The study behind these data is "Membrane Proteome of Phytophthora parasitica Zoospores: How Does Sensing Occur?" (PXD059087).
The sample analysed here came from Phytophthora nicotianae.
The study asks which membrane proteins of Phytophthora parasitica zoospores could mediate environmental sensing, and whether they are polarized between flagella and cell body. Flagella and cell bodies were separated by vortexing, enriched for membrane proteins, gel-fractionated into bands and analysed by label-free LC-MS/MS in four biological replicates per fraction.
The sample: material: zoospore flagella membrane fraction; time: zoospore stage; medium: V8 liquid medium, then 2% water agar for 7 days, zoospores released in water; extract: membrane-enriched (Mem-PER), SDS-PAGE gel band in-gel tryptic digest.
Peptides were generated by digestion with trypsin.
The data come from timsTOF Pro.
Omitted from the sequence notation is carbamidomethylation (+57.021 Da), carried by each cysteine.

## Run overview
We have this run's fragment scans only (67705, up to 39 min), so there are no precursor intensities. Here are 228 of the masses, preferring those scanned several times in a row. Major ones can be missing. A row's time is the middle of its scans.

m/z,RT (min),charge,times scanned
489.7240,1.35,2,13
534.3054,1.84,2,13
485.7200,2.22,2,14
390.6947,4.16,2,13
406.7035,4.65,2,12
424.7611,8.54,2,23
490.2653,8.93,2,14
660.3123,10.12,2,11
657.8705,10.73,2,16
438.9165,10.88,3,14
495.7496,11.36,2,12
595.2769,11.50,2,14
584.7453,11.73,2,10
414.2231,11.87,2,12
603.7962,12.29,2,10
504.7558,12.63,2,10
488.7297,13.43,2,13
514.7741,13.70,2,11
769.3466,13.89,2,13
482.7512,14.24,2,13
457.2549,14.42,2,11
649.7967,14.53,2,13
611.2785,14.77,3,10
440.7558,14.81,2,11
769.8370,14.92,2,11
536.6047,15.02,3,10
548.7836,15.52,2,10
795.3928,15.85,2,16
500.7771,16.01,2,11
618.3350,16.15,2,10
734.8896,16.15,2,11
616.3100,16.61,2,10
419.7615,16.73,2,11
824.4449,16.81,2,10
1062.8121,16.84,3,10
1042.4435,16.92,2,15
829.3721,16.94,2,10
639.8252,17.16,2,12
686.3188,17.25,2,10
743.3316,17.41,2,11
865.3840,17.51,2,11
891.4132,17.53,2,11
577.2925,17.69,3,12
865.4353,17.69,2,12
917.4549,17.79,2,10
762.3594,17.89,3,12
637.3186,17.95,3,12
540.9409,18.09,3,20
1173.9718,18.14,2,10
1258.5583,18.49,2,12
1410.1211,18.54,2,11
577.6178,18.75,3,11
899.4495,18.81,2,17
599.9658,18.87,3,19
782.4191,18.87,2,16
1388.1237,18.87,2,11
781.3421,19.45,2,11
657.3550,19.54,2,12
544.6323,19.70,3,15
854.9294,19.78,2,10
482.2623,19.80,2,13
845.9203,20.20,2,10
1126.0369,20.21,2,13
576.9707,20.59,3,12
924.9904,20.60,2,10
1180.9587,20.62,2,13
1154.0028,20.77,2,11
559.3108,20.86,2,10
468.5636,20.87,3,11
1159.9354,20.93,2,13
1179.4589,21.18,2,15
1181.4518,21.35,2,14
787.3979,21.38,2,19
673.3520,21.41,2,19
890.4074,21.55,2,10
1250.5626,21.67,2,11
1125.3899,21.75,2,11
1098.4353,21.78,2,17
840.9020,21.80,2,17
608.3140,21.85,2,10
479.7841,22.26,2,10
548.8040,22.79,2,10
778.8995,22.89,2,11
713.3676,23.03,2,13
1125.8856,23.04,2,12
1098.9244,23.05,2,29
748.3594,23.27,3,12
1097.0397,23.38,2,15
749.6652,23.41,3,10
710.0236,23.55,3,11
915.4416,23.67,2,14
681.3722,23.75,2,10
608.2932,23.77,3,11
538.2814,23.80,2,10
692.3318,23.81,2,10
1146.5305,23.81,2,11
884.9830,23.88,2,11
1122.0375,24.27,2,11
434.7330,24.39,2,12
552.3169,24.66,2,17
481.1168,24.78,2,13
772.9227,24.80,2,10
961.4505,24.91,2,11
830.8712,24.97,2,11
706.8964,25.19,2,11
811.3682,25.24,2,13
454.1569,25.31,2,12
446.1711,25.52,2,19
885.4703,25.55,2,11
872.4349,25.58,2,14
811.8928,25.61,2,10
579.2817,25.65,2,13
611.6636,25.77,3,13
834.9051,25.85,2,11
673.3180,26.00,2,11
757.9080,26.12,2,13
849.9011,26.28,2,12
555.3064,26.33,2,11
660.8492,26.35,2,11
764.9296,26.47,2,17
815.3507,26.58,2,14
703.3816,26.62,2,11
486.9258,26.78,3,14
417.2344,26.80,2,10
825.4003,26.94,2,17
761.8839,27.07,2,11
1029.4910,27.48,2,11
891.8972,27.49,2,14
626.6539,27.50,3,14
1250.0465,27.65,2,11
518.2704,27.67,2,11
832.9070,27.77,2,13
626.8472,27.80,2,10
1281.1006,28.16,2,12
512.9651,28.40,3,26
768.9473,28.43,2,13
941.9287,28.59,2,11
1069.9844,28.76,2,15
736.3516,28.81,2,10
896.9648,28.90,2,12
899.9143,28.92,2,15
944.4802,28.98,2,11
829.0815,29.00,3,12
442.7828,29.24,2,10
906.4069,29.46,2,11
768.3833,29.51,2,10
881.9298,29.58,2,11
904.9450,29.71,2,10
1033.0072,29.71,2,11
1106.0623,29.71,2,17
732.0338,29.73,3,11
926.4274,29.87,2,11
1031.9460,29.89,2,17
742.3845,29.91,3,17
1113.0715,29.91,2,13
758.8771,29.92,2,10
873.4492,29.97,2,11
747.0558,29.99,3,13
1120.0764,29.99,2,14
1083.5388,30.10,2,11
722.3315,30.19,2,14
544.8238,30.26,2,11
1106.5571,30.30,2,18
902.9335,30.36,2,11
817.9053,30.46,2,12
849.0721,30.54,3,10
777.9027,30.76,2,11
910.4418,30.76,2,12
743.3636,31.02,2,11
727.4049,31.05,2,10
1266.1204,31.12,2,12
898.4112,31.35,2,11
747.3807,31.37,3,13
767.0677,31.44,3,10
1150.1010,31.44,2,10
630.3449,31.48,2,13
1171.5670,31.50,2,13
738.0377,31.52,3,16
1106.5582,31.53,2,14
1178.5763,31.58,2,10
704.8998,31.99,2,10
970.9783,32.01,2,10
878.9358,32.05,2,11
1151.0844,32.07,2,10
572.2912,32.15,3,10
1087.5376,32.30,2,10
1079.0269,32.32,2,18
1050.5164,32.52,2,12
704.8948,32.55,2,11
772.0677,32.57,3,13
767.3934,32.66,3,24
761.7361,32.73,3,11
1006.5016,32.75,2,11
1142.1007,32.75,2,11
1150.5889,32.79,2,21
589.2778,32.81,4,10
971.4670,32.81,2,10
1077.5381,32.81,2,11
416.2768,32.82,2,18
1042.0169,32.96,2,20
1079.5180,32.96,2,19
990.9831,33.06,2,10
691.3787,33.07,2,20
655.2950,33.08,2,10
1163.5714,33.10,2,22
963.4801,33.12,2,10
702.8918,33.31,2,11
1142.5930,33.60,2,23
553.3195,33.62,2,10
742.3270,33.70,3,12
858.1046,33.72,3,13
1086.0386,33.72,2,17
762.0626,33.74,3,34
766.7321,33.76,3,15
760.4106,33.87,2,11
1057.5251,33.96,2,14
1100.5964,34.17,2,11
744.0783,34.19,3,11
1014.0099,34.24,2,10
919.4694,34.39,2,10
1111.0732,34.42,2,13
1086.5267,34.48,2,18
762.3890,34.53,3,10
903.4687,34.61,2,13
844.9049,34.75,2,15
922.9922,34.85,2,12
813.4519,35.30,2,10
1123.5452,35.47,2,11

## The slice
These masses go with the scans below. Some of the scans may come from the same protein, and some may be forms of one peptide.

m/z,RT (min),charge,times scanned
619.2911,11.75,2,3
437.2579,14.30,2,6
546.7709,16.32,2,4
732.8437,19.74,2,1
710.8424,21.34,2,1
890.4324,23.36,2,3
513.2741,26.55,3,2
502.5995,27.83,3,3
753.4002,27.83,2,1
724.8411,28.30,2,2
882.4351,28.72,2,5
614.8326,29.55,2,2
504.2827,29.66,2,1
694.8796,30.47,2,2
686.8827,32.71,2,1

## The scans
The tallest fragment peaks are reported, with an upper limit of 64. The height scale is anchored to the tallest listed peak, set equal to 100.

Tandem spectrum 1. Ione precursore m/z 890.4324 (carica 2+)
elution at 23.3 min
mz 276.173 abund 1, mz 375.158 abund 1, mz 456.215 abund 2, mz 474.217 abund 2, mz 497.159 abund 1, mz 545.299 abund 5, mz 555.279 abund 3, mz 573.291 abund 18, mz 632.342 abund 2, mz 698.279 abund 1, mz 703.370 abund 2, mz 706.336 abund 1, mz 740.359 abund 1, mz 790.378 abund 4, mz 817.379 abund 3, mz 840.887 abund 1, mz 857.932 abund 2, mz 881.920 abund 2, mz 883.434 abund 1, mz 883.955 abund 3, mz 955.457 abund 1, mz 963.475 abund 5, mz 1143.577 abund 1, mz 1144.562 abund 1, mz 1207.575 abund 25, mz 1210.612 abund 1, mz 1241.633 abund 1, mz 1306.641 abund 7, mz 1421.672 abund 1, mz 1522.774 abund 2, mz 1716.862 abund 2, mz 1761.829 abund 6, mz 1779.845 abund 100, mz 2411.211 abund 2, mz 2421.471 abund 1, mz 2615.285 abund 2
Likeliest peptide: VTGTDVPM[Oxidation]PYAENLEK (good, 90%)
Marked peaks: 703.37 (y6), 963.48 (y8), 1207.58 (y10), 1306.64 (y11), 1421.67 (y12), 790.38 (y14++), 840.89 (y15++), 474.22 (b5), 573.29 (b6), 817.38 (b8), 1143.58 (y10-CH4SO), 456.22 (b5-H2O), 555.28 (b6-H2O), 545.30 (a6), 881.92 (parent-NH3++), 1779.85 (parent)

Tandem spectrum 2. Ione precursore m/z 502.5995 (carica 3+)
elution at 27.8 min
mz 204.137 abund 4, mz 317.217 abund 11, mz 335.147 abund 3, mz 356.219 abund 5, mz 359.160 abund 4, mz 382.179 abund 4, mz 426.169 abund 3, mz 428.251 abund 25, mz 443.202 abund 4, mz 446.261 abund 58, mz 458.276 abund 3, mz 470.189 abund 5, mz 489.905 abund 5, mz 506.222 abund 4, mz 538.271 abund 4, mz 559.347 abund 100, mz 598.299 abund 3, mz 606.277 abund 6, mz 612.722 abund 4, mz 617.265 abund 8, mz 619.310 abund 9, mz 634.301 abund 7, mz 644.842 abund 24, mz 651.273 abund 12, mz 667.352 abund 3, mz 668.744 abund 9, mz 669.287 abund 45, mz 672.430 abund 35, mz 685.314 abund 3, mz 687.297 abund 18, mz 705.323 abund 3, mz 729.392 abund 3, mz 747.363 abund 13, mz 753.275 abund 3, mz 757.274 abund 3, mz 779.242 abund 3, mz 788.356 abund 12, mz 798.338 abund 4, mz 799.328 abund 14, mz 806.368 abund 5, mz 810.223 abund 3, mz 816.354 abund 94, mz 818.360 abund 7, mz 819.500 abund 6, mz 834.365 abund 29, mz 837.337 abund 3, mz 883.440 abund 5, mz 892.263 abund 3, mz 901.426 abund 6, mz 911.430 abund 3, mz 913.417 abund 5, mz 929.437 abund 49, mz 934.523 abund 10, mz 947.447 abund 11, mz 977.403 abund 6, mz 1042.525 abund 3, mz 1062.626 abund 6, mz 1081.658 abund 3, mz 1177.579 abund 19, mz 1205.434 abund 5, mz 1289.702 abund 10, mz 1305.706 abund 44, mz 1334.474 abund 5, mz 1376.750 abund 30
Likeliest peptide: EAQDKDFLIEIGK (firm, 99%)
Marked peaks: 204.14 (y2), 317.22 (y3), 446.26 (y4), 559.35 (y5), 672.43 (y6), 819.50 (y7), 934.52 (y8), 1062.63 (y9), 1305.71 (y11), 1376.75 (y12), 687.30 (b6), 834.37 (b7), 947.45 (b8), 428.25 (y4-H2O), 644.84 (y11-NH3++), 426.17 (b4-H2O), 669.29 (b6-H2O), 335.15 (b6-H2O++), 816.35 (b7-H2O), 929.44 (b8-H2O), 1042.53 (b9-H2O), 806.37 (a7), 356.22 (internal LIE), 359.16 (internal DKD), 506.22 (internal DKDF)

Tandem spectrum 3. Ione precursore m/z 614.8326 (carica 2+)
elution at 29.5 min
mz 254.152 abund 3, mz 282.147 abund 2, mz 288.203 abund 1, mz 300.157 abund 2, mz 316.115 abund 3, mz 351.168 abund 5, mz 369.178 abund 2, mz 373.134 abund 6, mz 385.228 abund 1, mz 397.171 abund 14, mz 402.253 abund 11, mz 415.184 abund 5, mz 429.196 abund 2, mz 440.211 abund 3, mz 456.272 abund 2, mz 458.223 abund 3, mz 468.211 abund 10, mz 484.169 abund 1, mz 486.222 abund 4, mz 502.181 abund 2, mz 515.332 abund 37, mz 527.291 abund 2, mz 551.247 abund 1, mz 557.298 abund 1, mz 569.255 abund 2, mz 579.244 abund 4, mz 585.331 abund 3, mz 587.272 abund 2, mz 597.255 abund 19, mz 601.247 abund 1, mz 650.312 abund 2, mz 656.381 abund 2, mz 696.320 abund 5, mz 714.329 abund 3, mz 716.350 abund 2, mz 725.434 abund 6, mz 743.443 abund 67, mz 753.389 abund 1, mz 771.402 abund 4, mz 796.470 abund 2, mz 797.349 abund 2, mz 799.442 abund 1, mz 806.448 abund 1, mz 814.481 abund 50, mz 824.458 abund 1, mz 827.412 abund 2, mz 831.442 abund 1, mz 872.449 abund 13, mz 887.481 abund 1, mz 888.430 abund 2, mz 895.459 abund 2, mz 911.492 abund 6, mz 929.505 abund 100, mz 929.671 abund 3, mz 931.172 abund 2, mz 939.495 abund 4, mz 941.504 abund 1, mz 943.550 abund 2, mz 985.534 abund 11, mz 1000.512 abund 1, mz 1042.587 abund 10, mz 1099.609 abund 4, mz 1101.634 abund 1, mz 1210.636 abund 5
Likeliest peptide: EGIDAEVINLR (firm, 99%)
Marked peaks: 288.20 (y2), 402.25 (y3), 515.33 (y4), 743.44 (y6), 814.48 (y7), 929.51 (y8), 1042.59 (y9), 1099.61 (y10), 300.16 (b3), 415.18 (b4), 486.22 (b5), 714.33 (b7), 827.41 (b8), 725.43 (y6-H2O), 796.47 (y7-H2O), 911.49 (y8-H2O), 282.15 (b3-H2O), 397.17 (b4-H2O), 468.21 (b5-H2O), 597.26 (b6-H2O), 696.32 (b7-H2O), 458.22 (a5), 316.12 (internal DAE), 429.20 (internal IDAE)

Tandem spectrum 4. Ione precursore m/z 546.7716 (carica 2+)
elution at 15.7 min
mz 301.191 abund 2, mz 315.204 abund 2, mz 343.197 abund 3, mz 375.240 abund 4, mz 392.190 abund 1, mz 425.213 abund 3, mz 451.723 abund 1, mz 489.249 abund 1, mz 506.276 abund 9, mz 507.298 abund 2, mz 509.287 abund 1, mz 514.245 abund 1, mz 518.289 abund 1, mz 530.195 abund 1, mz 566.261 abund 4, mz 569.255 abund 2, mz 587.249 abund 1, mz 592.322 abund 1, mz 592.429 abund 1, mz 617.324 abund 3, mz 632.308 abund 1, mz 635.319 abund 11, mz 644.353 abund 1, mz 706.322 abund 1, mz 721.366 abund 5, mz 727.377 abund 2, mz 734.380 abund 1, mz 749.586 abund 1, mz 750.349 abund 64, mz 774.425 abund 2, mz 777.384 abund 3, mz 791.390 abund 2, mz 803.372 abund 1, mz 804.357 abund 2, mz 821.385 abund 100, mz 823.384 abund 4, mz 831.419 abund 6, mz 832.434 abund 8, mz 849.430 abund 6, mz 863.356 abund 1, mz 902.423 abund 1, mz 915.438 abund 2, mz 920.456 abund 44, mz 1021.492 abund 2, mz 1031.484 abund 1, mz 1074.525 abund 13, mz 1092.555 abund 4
Likeliest peptide: ATVADEMTVR (firm, 99%)
Marked peaks: 375.24 (y3), 506.28 (y4), 635.32 (y5), 750.35 (y6), 821.39 (y7), 920.46 (y8), 1021.49 (y9), 343.20 (b4), 489.25 (y4-NH3), 803.37 (y7-H2O), 804.36 (y7-NH3), 451.72 (y8-H2O++), 569.26 (b6-H2O), 315.20 (a4)

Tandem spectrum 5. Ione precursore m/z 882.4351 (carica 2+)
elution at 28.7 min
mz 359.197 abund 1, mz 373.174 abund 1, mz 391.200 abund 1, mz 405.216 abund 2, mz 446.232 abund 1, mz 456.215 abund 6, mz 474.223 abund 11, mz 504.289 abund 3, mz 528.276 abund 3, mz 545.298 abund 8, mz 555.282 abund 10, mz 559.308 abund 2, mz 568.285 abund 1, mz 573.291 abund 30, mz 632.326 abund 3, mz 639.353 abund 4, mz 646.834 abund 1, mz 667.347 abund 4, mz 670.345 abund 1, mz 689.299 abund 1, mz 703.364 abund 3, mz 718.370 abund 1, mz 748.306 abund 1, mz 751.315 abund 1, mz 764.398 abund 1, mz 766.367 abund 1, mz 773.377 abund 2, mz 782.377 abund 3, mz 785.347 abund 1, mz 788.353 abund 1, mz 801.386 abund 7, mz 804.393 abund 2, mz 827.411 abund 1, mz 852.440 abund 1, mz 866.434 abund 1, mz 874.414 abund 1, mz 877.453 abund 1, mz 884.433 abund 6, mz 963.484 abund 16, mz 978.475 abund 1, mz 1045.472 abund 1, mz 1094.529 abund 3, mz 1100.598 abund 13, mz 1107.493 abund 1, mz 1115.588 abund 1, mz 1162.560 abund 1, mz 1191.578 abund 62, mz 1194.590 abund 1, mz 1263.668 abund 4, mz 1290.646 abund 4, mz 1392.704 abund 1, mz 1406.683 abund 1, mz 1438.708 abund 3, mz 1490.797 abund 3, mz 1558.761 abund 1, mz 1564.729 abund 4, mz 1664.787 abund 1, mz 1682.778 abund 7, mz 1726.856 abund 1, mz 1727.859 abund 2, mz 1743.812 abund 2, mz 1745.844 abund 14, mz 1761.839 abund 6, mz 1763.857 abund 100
Compared with scan 1, this peptide measures about 15.99 Da lighter. Recurring here: that scan's b5, b6, y6 and y8. Shifted by that mass, divided by the ion's charge: that scan's b8 to 801.39, y10 to 1191.58, y11 to 1290.65, y14++ to 782.38.
Likeliest peptide: VTGTDVPMPYAENLEK (firm, 99%)
Marked peaks: 632.33 (y5), 703.36 (y6), 866.43 (y7), 963.48 (y8), 1094.53 (y9), 1191.58 (y10), 1290.65 (y11), 782.38 (y14++), 1664.79 (y15), 359.20 (b4), 474.22 (b5), 573.29 (b6), 670.35 (b7), 801.39 (b8), 773.38 (y14-H2O++), 456.22 (b5-H2O), 555.28 (b6-H2O), 545.30 (a6), 1763.86 (parent), 373.17 (internal GTDV), 689.30 (internal PMPYAE)

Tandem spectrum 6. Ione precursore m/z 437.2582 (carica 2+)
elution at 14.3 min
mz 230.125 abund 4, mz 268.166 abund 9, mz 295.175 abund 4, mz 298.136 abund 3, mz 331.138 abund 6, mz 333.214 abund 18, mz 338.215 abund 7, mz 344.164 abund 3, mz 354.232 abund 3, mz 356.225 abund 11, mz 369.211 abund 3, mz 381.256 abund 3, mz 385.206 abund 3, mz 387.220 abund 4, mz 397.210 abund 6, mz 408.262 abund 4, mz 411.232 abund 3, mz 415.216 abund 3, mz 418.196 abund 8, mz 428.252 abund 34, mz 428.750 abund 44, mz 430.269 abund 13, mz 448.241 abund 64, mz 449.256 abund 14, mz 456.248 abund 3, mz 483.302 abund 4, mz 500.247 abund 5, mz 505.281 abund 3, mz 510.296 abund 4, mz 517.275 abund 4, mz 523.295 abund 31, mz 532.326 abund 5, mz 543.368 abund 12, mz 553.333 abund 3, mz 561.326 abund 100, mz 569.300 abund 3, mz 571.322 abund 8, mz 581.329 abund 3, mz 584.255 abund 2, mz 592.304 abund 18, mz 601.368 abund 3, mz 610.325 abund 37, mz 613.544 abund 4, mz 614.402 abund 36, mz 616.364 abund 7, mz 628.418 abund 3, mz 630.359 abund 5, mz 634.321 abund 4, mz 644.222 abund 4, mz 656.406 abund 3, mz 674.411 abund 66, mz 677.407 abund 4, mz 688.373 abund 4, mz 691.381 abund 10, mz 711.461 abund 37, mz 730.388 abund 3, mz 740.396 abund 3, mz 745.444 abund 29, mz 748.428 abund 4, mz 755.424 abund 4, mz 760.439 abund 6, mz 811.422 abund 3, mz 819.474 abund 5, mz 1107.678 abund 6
Likeliest peptide: QAIIDSVK (firm, 99%)
Marked peaks: 333.21 (y3), 448.24 (y4), 561.33 (y5), 674.41 (y6), 745.44 (y7), 295.18 (b3-H2O), 408.26 (b4-H2O), 610.33 (b6-H2O), 428.25 (parent-H2O++)

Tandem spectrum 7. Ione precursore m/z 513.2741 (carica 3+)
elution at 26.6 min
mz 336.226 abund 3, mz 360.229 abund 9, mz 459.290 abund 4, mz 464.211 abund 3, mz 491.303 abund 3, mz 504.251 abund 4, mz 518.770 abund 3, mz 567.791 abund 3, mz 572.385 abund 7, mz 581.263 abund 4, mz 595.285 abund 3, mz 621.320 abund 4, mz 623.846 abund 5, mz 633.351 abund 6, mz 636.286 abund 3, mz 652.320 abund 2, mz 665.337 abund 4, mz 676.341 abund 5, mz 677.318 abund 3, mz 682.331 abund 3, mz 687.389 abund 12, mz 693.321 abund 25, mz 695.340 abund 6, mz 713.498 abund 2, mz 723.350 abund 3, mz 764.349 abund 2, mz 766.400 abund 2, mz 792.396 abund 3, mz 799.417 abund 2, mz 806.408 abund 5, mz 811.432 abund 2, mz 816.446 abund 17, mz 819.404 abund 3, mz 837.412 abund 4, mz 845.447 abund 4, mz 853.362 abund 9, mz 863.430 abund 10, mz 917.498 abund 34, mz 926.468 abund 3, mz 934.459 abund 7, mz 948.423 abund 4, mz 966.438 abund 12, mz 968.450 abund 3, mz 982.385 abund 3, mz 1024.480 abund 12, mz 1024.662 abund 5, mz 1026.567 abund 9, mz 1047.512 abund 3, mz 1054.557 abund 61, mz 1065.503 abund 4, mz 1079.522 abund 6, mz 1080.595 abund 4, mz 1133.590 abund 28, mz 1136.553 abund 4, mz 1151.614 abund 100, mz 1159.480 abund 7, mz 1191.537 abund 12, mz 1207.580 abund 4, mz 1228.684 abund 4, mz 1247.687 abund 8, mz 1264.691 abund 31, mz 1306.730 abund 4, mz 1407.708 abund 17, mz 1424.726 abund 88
Likeliest peptide: LCLPHTEDIVAAAK (firm, 99%)
Marked peaks: 360.23 (y4), 459.29 (y5), 572.39 (y6), 816.45 (y8), 917.50 (y9), 1054.56 (y10), 1151.61 (y11), 1264.69 (y12), 1424.73 (y13), 621.32 (b5), 966.44 (b8), 1079.52 (b9), 799.42 (y8-NH3), 518.77 (y10-H2O++), 1133.59 (y11-H2O), 567.79 (y11-NH3++), 623.85 (y12-H2O++), 1407.71 (y13-NH3), 948.42 (b8-H2O), 693.32 (internal PHTEDI)

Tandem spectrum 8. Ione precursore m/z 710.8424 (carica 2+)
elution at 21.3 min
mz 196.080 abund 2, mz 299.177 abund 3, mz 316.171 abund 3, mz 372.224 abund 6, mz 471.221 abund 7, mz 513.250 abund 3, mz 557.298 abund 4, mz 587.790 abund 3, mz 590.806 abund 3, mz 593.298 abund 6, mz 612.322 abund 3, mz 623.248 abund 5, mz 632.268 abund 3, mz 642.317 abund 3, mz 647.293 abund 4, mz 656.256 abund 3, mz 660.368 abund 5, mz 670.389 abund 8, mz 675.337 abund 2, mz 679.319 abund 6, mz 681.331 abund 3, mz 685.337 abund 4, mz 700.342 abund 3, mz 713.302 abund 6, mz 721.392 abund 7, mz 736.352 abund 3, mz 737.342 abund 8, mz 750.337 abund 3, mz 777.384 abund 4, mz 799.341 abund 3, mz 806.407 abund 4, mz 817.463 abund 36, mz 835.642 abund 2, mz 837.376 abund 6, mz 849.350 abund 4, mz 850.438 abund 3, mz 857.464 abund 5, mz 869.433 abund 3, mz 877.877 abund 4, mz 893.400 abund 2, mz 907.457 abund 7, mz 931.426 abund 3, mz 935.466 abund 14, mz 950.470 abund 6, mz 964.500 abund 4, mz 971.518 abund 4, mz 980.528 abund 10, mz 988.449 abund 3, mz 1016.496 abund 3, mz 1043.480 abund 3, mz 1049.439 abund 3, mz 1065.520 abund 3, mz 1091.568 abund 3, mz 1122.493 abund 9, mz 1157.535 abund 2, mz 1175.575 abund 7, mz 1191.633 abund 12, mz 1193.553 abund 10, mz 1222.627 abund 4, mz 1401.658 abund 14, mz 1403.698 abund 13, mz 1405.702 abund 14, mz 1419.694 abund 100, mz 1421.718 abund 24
Likeliest peptide: no peptide assigned

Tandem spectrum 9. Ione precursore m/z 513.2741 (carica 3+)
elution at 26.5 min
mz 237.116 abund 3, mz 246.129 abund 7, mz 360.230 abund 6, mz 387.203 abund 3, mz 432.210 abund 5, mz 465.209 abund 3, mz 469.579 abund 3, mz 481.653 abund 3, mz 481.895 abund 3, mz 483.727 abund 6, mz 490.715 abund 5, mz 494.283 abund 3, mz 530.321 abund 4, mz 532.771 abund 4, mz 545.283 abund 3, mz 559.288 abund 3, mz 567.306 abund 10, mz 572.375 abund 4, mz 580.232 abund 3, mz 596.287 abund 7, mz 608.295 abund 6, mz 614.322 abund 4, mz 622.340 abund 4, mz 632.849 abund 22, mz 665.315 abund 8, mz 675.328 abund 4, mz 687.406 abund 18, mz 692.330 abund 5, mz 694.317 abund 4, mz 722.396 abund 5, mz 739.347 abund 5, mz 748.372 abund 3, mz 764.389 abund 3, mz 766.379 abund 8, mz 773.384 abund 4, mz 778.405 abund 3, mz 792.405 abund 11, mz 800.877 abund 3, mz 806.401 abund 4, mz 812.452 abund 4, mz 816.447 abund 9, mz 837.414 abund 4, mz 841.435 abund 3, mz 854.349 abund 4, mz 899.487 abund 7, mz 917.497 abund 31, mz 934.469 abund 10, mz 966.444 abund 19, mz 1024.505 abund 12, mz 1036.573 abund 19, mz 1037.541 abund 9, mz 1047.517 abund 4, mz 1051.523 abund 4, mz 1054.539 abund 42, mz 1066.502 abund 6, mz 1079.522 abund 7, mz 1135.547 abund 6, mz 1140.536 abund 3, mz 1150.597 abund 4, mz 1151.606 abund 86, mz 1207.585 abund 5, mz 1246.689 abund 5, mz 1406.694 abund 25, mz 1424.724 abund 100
The same precursor as scan 7 and at about the same time. Recurring here: that scan's b8, b9, y4, y6, y8, y9, y11 and y13.
Likeliest peptide: LCLPHTEDIVAAAK (firm, 99%)
Marked peaks: 360.23 (y4), 572.38 (y6), 687.41 (y7), 816.45 (y8), 917.50 (y9), 1151.61 (y11), 632.85 (y12++), 1424.72 (y13), 387.20 (b3), 966.44 (b8), 483.73 (b8++), 1079.52 (b9), 899.49 (y9-H2O), 1037.54 (y10-NH3), 567.31 (y11-H2O++), 1246.69 (y12-H2O), 1406.69 (y13-H2O), 246.13 (a2), 1051.52 (a9), 465.21 (internal PHTE)

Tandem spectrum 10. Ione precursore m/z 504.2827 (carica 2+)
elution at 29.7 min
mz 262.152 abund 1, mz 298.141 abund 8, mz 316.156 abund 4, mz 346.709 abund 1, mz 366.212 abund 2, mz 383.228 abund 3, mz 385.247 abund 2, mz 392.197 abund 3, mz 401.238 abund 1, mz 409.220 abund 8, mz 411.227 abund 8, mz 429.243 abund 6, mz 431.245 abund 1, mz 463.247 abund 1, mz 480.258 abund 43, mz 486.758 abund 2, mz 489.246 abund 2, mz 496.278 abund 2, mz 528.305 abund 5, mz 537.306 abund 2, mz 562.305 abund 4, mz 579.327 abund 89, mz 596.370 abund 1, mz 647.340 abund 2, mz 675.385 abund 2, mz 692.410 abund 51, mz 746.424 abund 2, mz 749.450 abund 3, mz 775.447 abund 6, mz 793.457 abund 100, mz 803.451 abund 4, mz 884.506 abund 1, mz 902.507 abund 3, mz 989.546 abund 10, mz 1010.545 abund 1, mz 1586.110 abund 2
Likeliest peptide: DVTLVAFSR (firm, 99%)
Marked peaks: 262.15 (y2), 409.22 (y3), 480.26 (y4), 579.33 (y5), 692.41 (y6), 346.71 (y6++), 793.46 (y7), 528.31 (b5), 392.20 (y3-NH3), 562.31 (y5-NH3), 675.39 (y6-NH3), 775.45 (y7-H2O), 298.14 (b3-H2O), 411.23 (b4-H2O), 385.25 (internal TLVA)

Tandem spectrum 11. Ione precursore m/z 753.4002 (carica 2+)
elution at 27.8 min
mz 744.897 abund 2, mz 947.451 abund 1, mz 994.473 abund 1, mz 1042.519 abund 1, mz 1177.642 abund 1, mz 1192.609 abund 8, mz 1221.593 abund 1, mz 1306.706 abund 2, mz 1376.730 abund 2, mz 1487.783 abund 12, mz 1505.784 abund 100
Likeliest peptide: EAQDKDFLIEIGK (good, 90%)
Marked peaks: 1177.64 (y10), 1376.73 (y12), 947.45 (b8), 1042.52 (b9-H2O), 744.90 (parent-NH3++), 1505.78 (parent)

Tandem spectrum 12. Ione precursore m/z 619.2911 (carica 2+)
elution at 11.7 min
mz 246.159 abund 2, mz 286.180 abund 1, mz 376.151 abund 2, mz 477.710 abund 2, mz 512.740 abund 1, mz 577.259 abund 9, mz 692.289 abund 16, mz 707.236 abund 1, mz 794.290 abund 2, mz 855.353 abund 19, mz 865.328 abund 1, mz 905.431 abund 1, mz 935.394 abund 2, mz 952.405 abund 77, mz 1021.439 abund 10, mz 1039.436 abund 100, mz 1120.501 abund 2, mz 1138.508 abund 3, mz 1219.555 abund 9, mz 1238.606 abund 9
Likeliest peptide: VVSPYDSEDAR (firm, 99%)
Marked peaks: 246.16 (y2), 577.26 (y5), 692.29 (y6), 855.35 (y7), 952.41 (y8), 1039.44 (y9), 1138.51 (y10), 286.18 (b3), 1021.44 (y9-H2O), 1120.50 (y10-H2O), 376.15 (internal PYD)

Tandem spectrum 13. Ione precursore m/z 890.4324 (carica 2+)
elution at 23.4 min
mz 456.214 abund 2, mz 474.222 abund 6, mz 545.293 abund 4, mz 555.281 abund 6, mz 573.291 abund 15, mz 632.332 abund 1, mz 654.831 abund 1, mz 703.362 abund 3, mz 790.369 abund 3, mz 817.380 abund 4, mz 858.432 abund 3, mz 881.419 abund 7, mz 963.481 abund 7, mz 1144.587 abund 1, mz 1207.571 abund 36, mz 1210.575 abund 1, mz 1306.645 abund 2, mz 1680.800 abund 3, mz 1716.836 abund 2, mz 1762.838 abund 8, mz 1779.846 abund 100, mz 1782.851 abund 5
Same precursor as scan 1 and at about the same time. Shared peaks include that scan's b5, b6, b8, y6, y8, y10, y11 and y14++.
Likeliest peptide: VTGTDVPM[Oxidation]PYAENLEK (good, 90%)
Marked peaks: 632.33 (y5), 703.36 (y6), 963.48 (y8), 1207.57 (y10), 1306.65 (y11), 790.37 (y14++), 1680.80 (y15), 474.22 (b5), 573.29 (b6), 817.38 (b8), 456.21 (b5-H2O), 555.28 (b6-H2O), 545.29 (a6), 858.43 (parent-CH4SO++), 881.42 (parent-H2O++), 1779.85 (parent)

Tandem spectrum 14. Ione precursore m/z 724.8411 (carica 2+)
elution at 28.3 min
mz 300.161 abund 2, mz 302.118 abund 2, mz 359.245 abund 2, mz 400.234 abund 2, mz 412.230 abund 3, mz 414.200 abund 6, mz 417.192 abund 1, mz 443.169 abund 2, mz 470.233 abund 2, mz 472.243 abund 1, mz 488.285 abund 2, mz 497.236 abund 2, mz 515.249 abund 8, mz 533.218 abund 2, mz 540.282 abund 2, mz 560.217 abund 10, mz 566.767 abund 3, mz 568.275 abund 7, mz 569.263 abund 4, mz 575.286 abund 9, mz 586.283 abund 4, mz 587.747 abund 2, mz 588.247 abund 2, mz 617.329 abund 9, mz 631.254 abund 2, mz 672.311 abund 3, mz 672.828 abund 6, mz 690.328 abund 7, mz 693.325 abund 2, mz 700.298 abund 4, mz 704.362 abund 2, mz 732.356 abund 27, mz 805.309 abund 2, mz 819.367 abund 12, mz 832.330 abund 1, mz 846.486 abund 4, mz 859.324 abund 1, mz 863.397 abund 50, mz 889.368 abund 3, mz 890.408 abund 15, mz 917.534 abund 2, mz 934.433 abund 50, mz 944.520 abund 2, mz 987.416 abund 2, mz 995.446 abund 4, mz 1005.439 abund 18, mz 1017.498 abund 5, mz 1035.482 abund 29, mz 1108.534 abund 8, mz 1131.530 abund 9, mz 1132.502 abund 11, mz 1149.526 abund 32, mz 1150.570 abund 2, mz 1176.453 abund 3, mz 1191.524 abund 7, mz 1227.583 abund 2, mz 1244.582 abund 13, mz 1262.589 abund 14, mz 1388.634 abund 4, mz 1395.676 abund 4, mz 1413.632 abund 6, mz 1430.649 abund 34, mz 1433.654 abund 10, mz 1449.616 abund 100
Likeliest peptide: DALNTAMDEELAR (firm, 99%)
Marked peaks: 359.25 (y3), 488.29 (y4), 617.33 (y5), 732.36 (y6), 863.40 (y7), 934.43 (y8), 1035.48 (y9), 1149.53 (y10), 414.20 (b4), 515.25 (b5), 586.28 (b6), 1132.50 (y10-NH3), 497.24 (b5-H2O), 568.28 (b6-H2O), 569.26 (b6-NH3), 700.30 (b7-NH3)

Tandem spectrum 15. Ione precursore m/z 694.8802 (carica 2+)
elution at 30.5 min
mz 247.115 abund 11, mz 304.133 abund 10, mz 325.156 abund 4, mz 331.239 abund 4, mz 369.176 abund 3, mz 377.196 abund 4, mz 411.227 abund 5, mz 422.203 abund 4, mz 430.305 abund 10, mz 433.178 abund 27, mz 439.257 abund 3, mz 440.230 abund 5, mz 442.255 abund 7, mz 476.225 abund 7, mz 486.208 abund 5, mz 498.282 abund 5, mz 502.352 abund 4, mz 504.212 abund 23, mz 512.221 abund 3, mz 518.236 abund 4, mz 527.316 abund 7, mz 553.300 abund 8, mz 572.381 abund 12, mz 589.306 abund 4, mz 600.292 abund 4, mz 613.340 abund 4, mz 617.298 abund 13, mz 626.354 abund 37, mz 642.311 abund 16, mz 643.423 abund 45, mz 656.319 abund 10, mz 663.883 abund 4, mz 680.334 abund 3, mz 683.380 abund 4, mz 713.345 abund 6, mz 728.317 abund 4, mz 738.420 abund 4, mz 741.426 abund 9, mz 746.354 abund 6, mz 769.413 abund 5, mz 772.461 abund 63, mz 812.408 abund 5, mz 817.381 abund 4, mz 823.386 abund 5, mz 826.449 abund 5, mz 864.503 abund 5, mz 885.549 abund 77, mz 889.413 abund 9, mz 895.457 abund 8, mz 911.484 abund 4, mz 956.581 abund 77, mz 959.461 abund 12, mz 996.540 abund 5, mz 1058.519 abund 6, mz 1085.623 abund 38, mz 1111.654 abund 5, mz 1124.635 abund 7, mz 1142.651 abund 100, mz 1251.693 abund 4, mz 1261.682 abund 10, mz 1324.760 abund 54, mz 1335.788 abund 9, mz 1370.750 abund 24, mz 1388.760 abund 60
Likeliest peptide: M[Oxidation]VGEALEAAAVLAK (firm, 99%)
Marked peaks: 331.24 (y3), 430.31 (y4), 572.38 (y6), 643.42 (y7), 772.46 (y8), 885.55 (y9), 956.58 (y10), 1085.62 (y11), 1142.65 (y12), 247.12 (b2), 304.13 (b3), 433.18 (b4), 504.21 (b5), 617.30 (b6), 746.35 (b7), 817.38 (b8), 959.46 (b10), 1058.52 (b11), 1124.64 (y12-H2O), 369.18 (b4-CH4SO), 486.21 (b5-H2O), 553.30 (b6-CH4SO), 728.32 (b7-H2O), 895.46 (b10-CH4SO), 589.31 (a6), 1388.76 (parent)

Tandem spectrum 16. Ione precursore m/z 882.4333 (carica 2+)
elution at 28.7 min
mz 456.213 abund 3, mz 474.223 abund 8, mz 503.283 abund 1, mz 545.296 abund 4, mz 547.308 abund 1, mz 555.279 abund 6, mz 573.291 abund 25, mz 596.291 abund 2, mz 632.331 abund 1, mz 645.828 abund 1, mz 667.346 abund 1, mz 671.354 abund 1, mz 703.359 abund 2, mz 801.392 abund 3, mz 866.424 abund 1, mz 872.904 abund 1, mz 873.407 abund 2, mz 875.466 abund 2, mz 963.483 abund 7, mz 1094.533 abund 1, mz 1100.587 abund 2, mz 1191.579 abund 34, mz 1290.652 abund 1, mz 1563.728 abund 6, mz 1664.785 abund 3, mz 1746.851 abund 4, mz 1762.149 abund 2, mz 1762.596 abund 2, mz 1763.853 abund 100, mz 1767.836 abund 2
The same precursor as scan 5 and at about the same time. Recurring here: that scan's y5, y6, y7, y8, y9, y10, y11 and y15.
Likeliest peptide: VTGTDVPMPYAENLEK (firm, 99%)
Marked peaks: 503.28 (y4), 632.33 (y5), 703.36 (y6), 866.42 (y7), 963.48 (y8), 1094.53 (y9), 1191.58 (y10), 596.29 (y10++), 1290.65 (y11), 645.83 (y11++), 1563.73 (y14), 1664.79 (y15), 474.22 (b5), 573.29 (b6), 801.39 (b8), 456.21 (b5-H2O), 555.28 (b6-H2O), 545.30 (a6), 873.41 (parent-H2O++), 1763.85 (parent)

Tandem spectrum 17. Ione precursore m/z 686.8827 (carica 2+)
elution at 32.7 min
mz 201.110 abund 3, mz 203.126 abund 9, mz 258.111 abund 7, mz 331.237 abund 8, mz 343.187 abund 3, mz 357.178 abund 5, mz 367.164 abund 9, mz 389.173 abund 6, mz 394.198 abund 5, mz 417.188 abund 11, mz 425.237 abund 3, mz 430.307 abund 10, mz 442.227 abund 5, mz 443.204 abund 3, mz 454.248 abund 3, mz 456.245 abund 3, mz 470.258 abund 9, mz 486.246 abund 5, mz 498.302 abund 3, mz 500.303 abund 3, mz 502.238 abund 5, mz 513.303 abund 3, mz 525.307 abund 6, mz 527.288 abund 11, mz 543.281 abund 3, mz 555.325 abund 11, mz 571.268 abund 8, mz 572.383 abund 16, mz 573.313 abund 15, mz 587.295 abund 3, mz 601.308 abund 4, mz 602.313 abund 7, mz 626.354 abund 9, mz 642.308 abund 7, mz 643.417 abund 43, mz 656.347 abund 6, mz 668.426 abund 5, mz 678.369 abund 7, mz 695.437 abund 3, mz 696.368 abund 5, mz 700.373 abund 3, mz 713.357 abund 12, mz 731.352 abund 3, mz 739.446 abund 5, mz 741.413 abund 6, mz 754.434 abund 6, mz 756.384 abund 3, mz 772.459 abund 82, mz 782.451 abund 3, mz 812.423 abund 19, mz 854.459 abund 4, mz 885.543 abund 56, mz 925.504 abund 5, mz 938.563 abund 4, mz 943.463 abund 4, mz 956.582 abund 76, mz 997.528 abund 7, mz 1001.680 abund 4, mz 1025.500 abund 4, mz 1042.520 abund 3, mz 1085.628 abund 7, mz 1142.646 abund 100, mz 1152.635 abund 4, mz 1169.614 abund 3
Relative to scan 15, this peptide measures about 15.99 Da lighter. Recurring here: that scan's y4, y6, y7, y8, y9, y10, y11 and y12. Shifted by that mass: that scan's b4 to 417.19, b6 to 601.31, b10 to 943.46, b11 to 1042.52.
Likeliest peptide: MVGEALEAAAVLAK (firm, 99%)
Marked peaks: 331.24 (y3), 430.31 (y4), 572.38 (y6), 643.42 (y7), 772.46 (y8), 885.54 (y9), 956.58 (y10), 1085.63 (y11), 1142.65 (y12), 417.19 (b4), 601.31 (b6), 943.46 (b10), 1042.52 (b11), 938.56 (y10-H2O), 203.13 (a2), 573.31 (a6), 678.37 (parent-NH3++), 258.11 (internal GEA), 357.18 (internal VGEA)

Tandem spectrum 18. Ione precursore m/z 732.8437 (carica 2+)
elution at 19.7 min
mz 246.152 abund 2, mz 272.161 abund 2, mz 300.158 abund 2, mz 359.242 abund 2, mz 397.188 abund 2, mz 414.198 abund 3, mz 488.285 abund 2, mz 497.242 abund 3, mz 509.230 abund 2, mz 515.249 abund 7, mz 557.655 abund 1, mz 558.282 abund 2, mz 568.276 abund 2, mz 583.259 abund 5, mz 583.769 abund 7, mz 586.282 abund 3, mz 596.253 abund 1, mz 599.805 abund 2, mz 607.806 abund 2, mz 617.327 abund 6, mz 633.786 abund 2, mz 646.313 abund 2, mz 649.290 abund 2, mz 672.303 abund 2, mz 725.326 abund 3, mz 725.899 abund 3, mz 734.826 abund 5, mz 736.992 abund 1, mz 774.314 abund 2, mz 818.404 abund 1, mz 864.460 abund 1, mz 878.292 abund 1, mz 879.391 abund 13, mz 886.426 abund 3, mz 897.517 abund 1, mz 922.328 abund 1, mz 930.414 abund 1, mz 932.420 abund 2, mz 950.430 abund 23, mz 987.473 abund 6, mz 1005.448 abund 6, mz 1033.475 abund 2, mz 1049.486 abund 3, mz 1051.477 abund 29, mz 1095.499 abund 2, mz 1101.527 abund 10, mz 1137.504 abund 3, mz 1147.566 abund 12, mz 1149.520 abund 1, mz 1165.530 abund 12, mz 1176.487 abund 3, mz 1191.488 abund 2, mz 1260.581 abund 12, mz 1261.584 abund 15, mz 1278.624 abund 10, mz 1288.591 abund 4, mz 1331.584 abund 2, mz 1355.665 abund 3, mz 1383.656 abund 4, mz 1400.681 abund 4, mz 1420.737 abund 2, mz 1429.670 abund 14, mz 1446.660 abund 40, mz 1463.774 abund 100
Relative to scan 14, the neutral mass is about 16.01 Da heavier. Shared peaks include that scan's b4, b5, b6, y3, y4 and y5. Moved by the same mass: scan 14's y7 to 879.39, y8 to 950.43, y9 to 1051.48, y10 to 1165.53.
Likeliest peptide: DALNTAM[Oxidation]DEELAR (firm, 99%)
Marked peaks: 246.15 (y2), 359.24 (y3), 488.29 (y4), 617.33 (y5), 879.39 (y7), 950.43 (y8), 1051.48 (y9), 1165.53 (y10), 583.26 (y10++), 1278.62 (y11), 300.16 (b3), 414.20 (b4), 515.25 (b5), 586.28 (b6), 886.43 (y8-CH4SO), 932.42 (y8-H2O), 987.47 (y9-CH4SO), 1033.48 (y9-H2O), 1101.53 (y10-CH4SO), 1260.58 (y11-H2O), 1261.58 (y11-NH3), 497.24 (b5-H2O), 568.28 (b6-H2O), 272.16 (a3)

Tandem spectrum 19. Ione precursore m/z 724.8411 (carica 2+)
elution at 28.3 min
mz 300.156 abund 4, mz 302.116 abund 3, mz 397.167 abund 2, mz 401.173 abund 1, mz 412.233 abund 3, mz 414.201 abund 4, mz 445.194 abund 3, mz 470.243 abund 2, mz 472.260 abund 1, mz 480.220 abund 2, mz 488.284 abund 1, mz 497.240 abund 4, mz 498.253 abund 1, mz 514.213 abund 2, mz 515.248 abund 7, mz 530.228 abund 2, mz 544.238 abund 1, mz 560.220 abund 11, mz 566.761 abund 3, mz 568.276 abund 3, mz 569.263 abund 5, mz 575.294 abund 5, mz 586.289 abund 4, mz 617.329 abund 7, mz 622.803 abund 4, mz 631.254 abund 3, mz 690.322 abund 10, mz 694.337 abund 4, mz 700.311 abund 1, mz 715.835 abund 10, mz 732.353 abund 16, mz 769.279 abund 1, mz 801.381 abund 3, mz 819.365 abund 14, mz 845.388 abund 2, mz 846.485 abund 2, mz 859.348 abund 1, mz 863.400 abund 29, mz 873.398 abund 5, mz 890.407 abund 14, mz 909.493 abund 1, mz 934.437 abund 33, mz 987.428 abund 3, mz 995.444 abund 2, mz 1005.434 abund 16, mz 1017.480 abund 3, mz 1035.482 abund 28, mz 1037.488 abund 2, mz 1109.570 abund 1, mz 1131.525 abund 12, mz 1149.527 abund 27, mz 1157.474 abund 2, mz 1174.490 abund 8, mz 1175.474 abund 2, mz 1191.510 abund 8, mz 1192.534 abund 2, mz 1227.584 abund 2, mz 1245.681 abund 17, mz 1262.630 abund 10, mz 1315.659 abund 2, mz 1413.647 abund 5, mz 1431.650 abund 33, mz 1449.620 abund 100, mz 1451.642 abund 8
Same precursor as scan 14 and at about the same time. Recurring here: scan 14's b6, y4, y5, y6, y7, y8, y9 and y10.
Likeliest peptide: DALNTAMDEELAR (firm, 99%)
Marked peaks: 488.28 (y4), 617.33 (y5), 732.35 (y6), 863.40 (y7), 934.44 (y8), 1035.48 (y9), 1149.53 (y10), 300.16 (b3), 414.20 (b4), 515.25 (b5), 586.29 (b6), 845.39 (y7-H2O), 1017.48 (y9-H2O), 1131.53 (y10-H2O), 566.76 (y10-NH3++), 622.80 (y11-H2O++), 497.24 (b5-H2O), 568.28 (b6-H2O), 569.26 (b6-NH3), 715.84 (parent-H2O++)

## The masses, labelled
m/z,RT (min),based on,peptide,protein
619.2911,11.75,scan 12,VVSPYDSEDAR,Pyruvate dehydrogenase E1 component subunit beta (W2HYE5)
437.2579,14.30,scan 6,QAIIDSVK,Pyruvate dehydrogenase E1 component subunit beta (W2HYE5)
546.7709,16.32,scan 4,ATVADEMTVR,Pyruvate dehydrogenase E1 component subunit beta (W2HYE5)
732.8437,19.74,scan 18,DALNTAM[Oxidation]DEELAR,Pyruvate dehydrogenase E1 component subunit beta (W2HYE5)
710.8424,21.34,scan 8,unlabelled,-
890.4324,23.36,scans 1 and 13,VTGTDVPM[Oxidation]PYAENLEK,Pyruvate dehydrogenase E1 component subunit beta (W2HYE5)
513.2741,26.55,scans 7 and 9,LCLPHTEDIVAAAK,Pyruvate dehydrogenase E1 component subunit beta (W2HYE5)
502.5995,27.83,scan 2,EAQDKDFLIEIGK,Pyruvate dehydrogenase E1 component subunit beta (W2HYE5)
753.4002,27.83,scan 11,EAQDKDFLIEIGK,Pyruvate dehydrogenase E1 component subunit beta (W2HYE5)
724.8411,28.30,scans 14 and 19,DALNTAMDEELAR,Pyruvate dehydrogenase E1 component subunit beta (W2HYE5)
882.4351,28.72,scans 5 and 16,VTGTDVPMPYAENLEK,Pyruvate dehydrogenase E1 component subunit beta (W2HYE5)
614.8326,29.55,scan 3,EGIDAEVINLR,Pyruvate dehydrogenase E1 component subunit beta (W2HYE5)
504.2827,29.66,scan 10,DVTLVAFSR,Pyruvate dehydrogenase E1 component subunit beta (W2HYE5)
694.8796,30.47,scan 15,M[Oxidation]VGEALEAAAVLAK,Pyruvate dehydrogenase E1 component subunit beta (W2HYE5)
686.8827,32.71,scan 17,MVGEALEAAAVLAK,Pyruvate dehydrogenase E1 component subunit beta (W2HYE5)

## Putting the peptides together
- Scans 1, 2, 3, 4, 5, 6, 7, 9, 10, 11, 12, 13, 14, 15, 16, 17, 18 and 19: 10 peptides of Pyruvate dehydrogenase E1 component subunit beta (AM587_10011938, W2HYE5). These scans cover residues 25-47, 172-182, 213-225, 234-267, 275-282 and 323-352 of its 359 residues.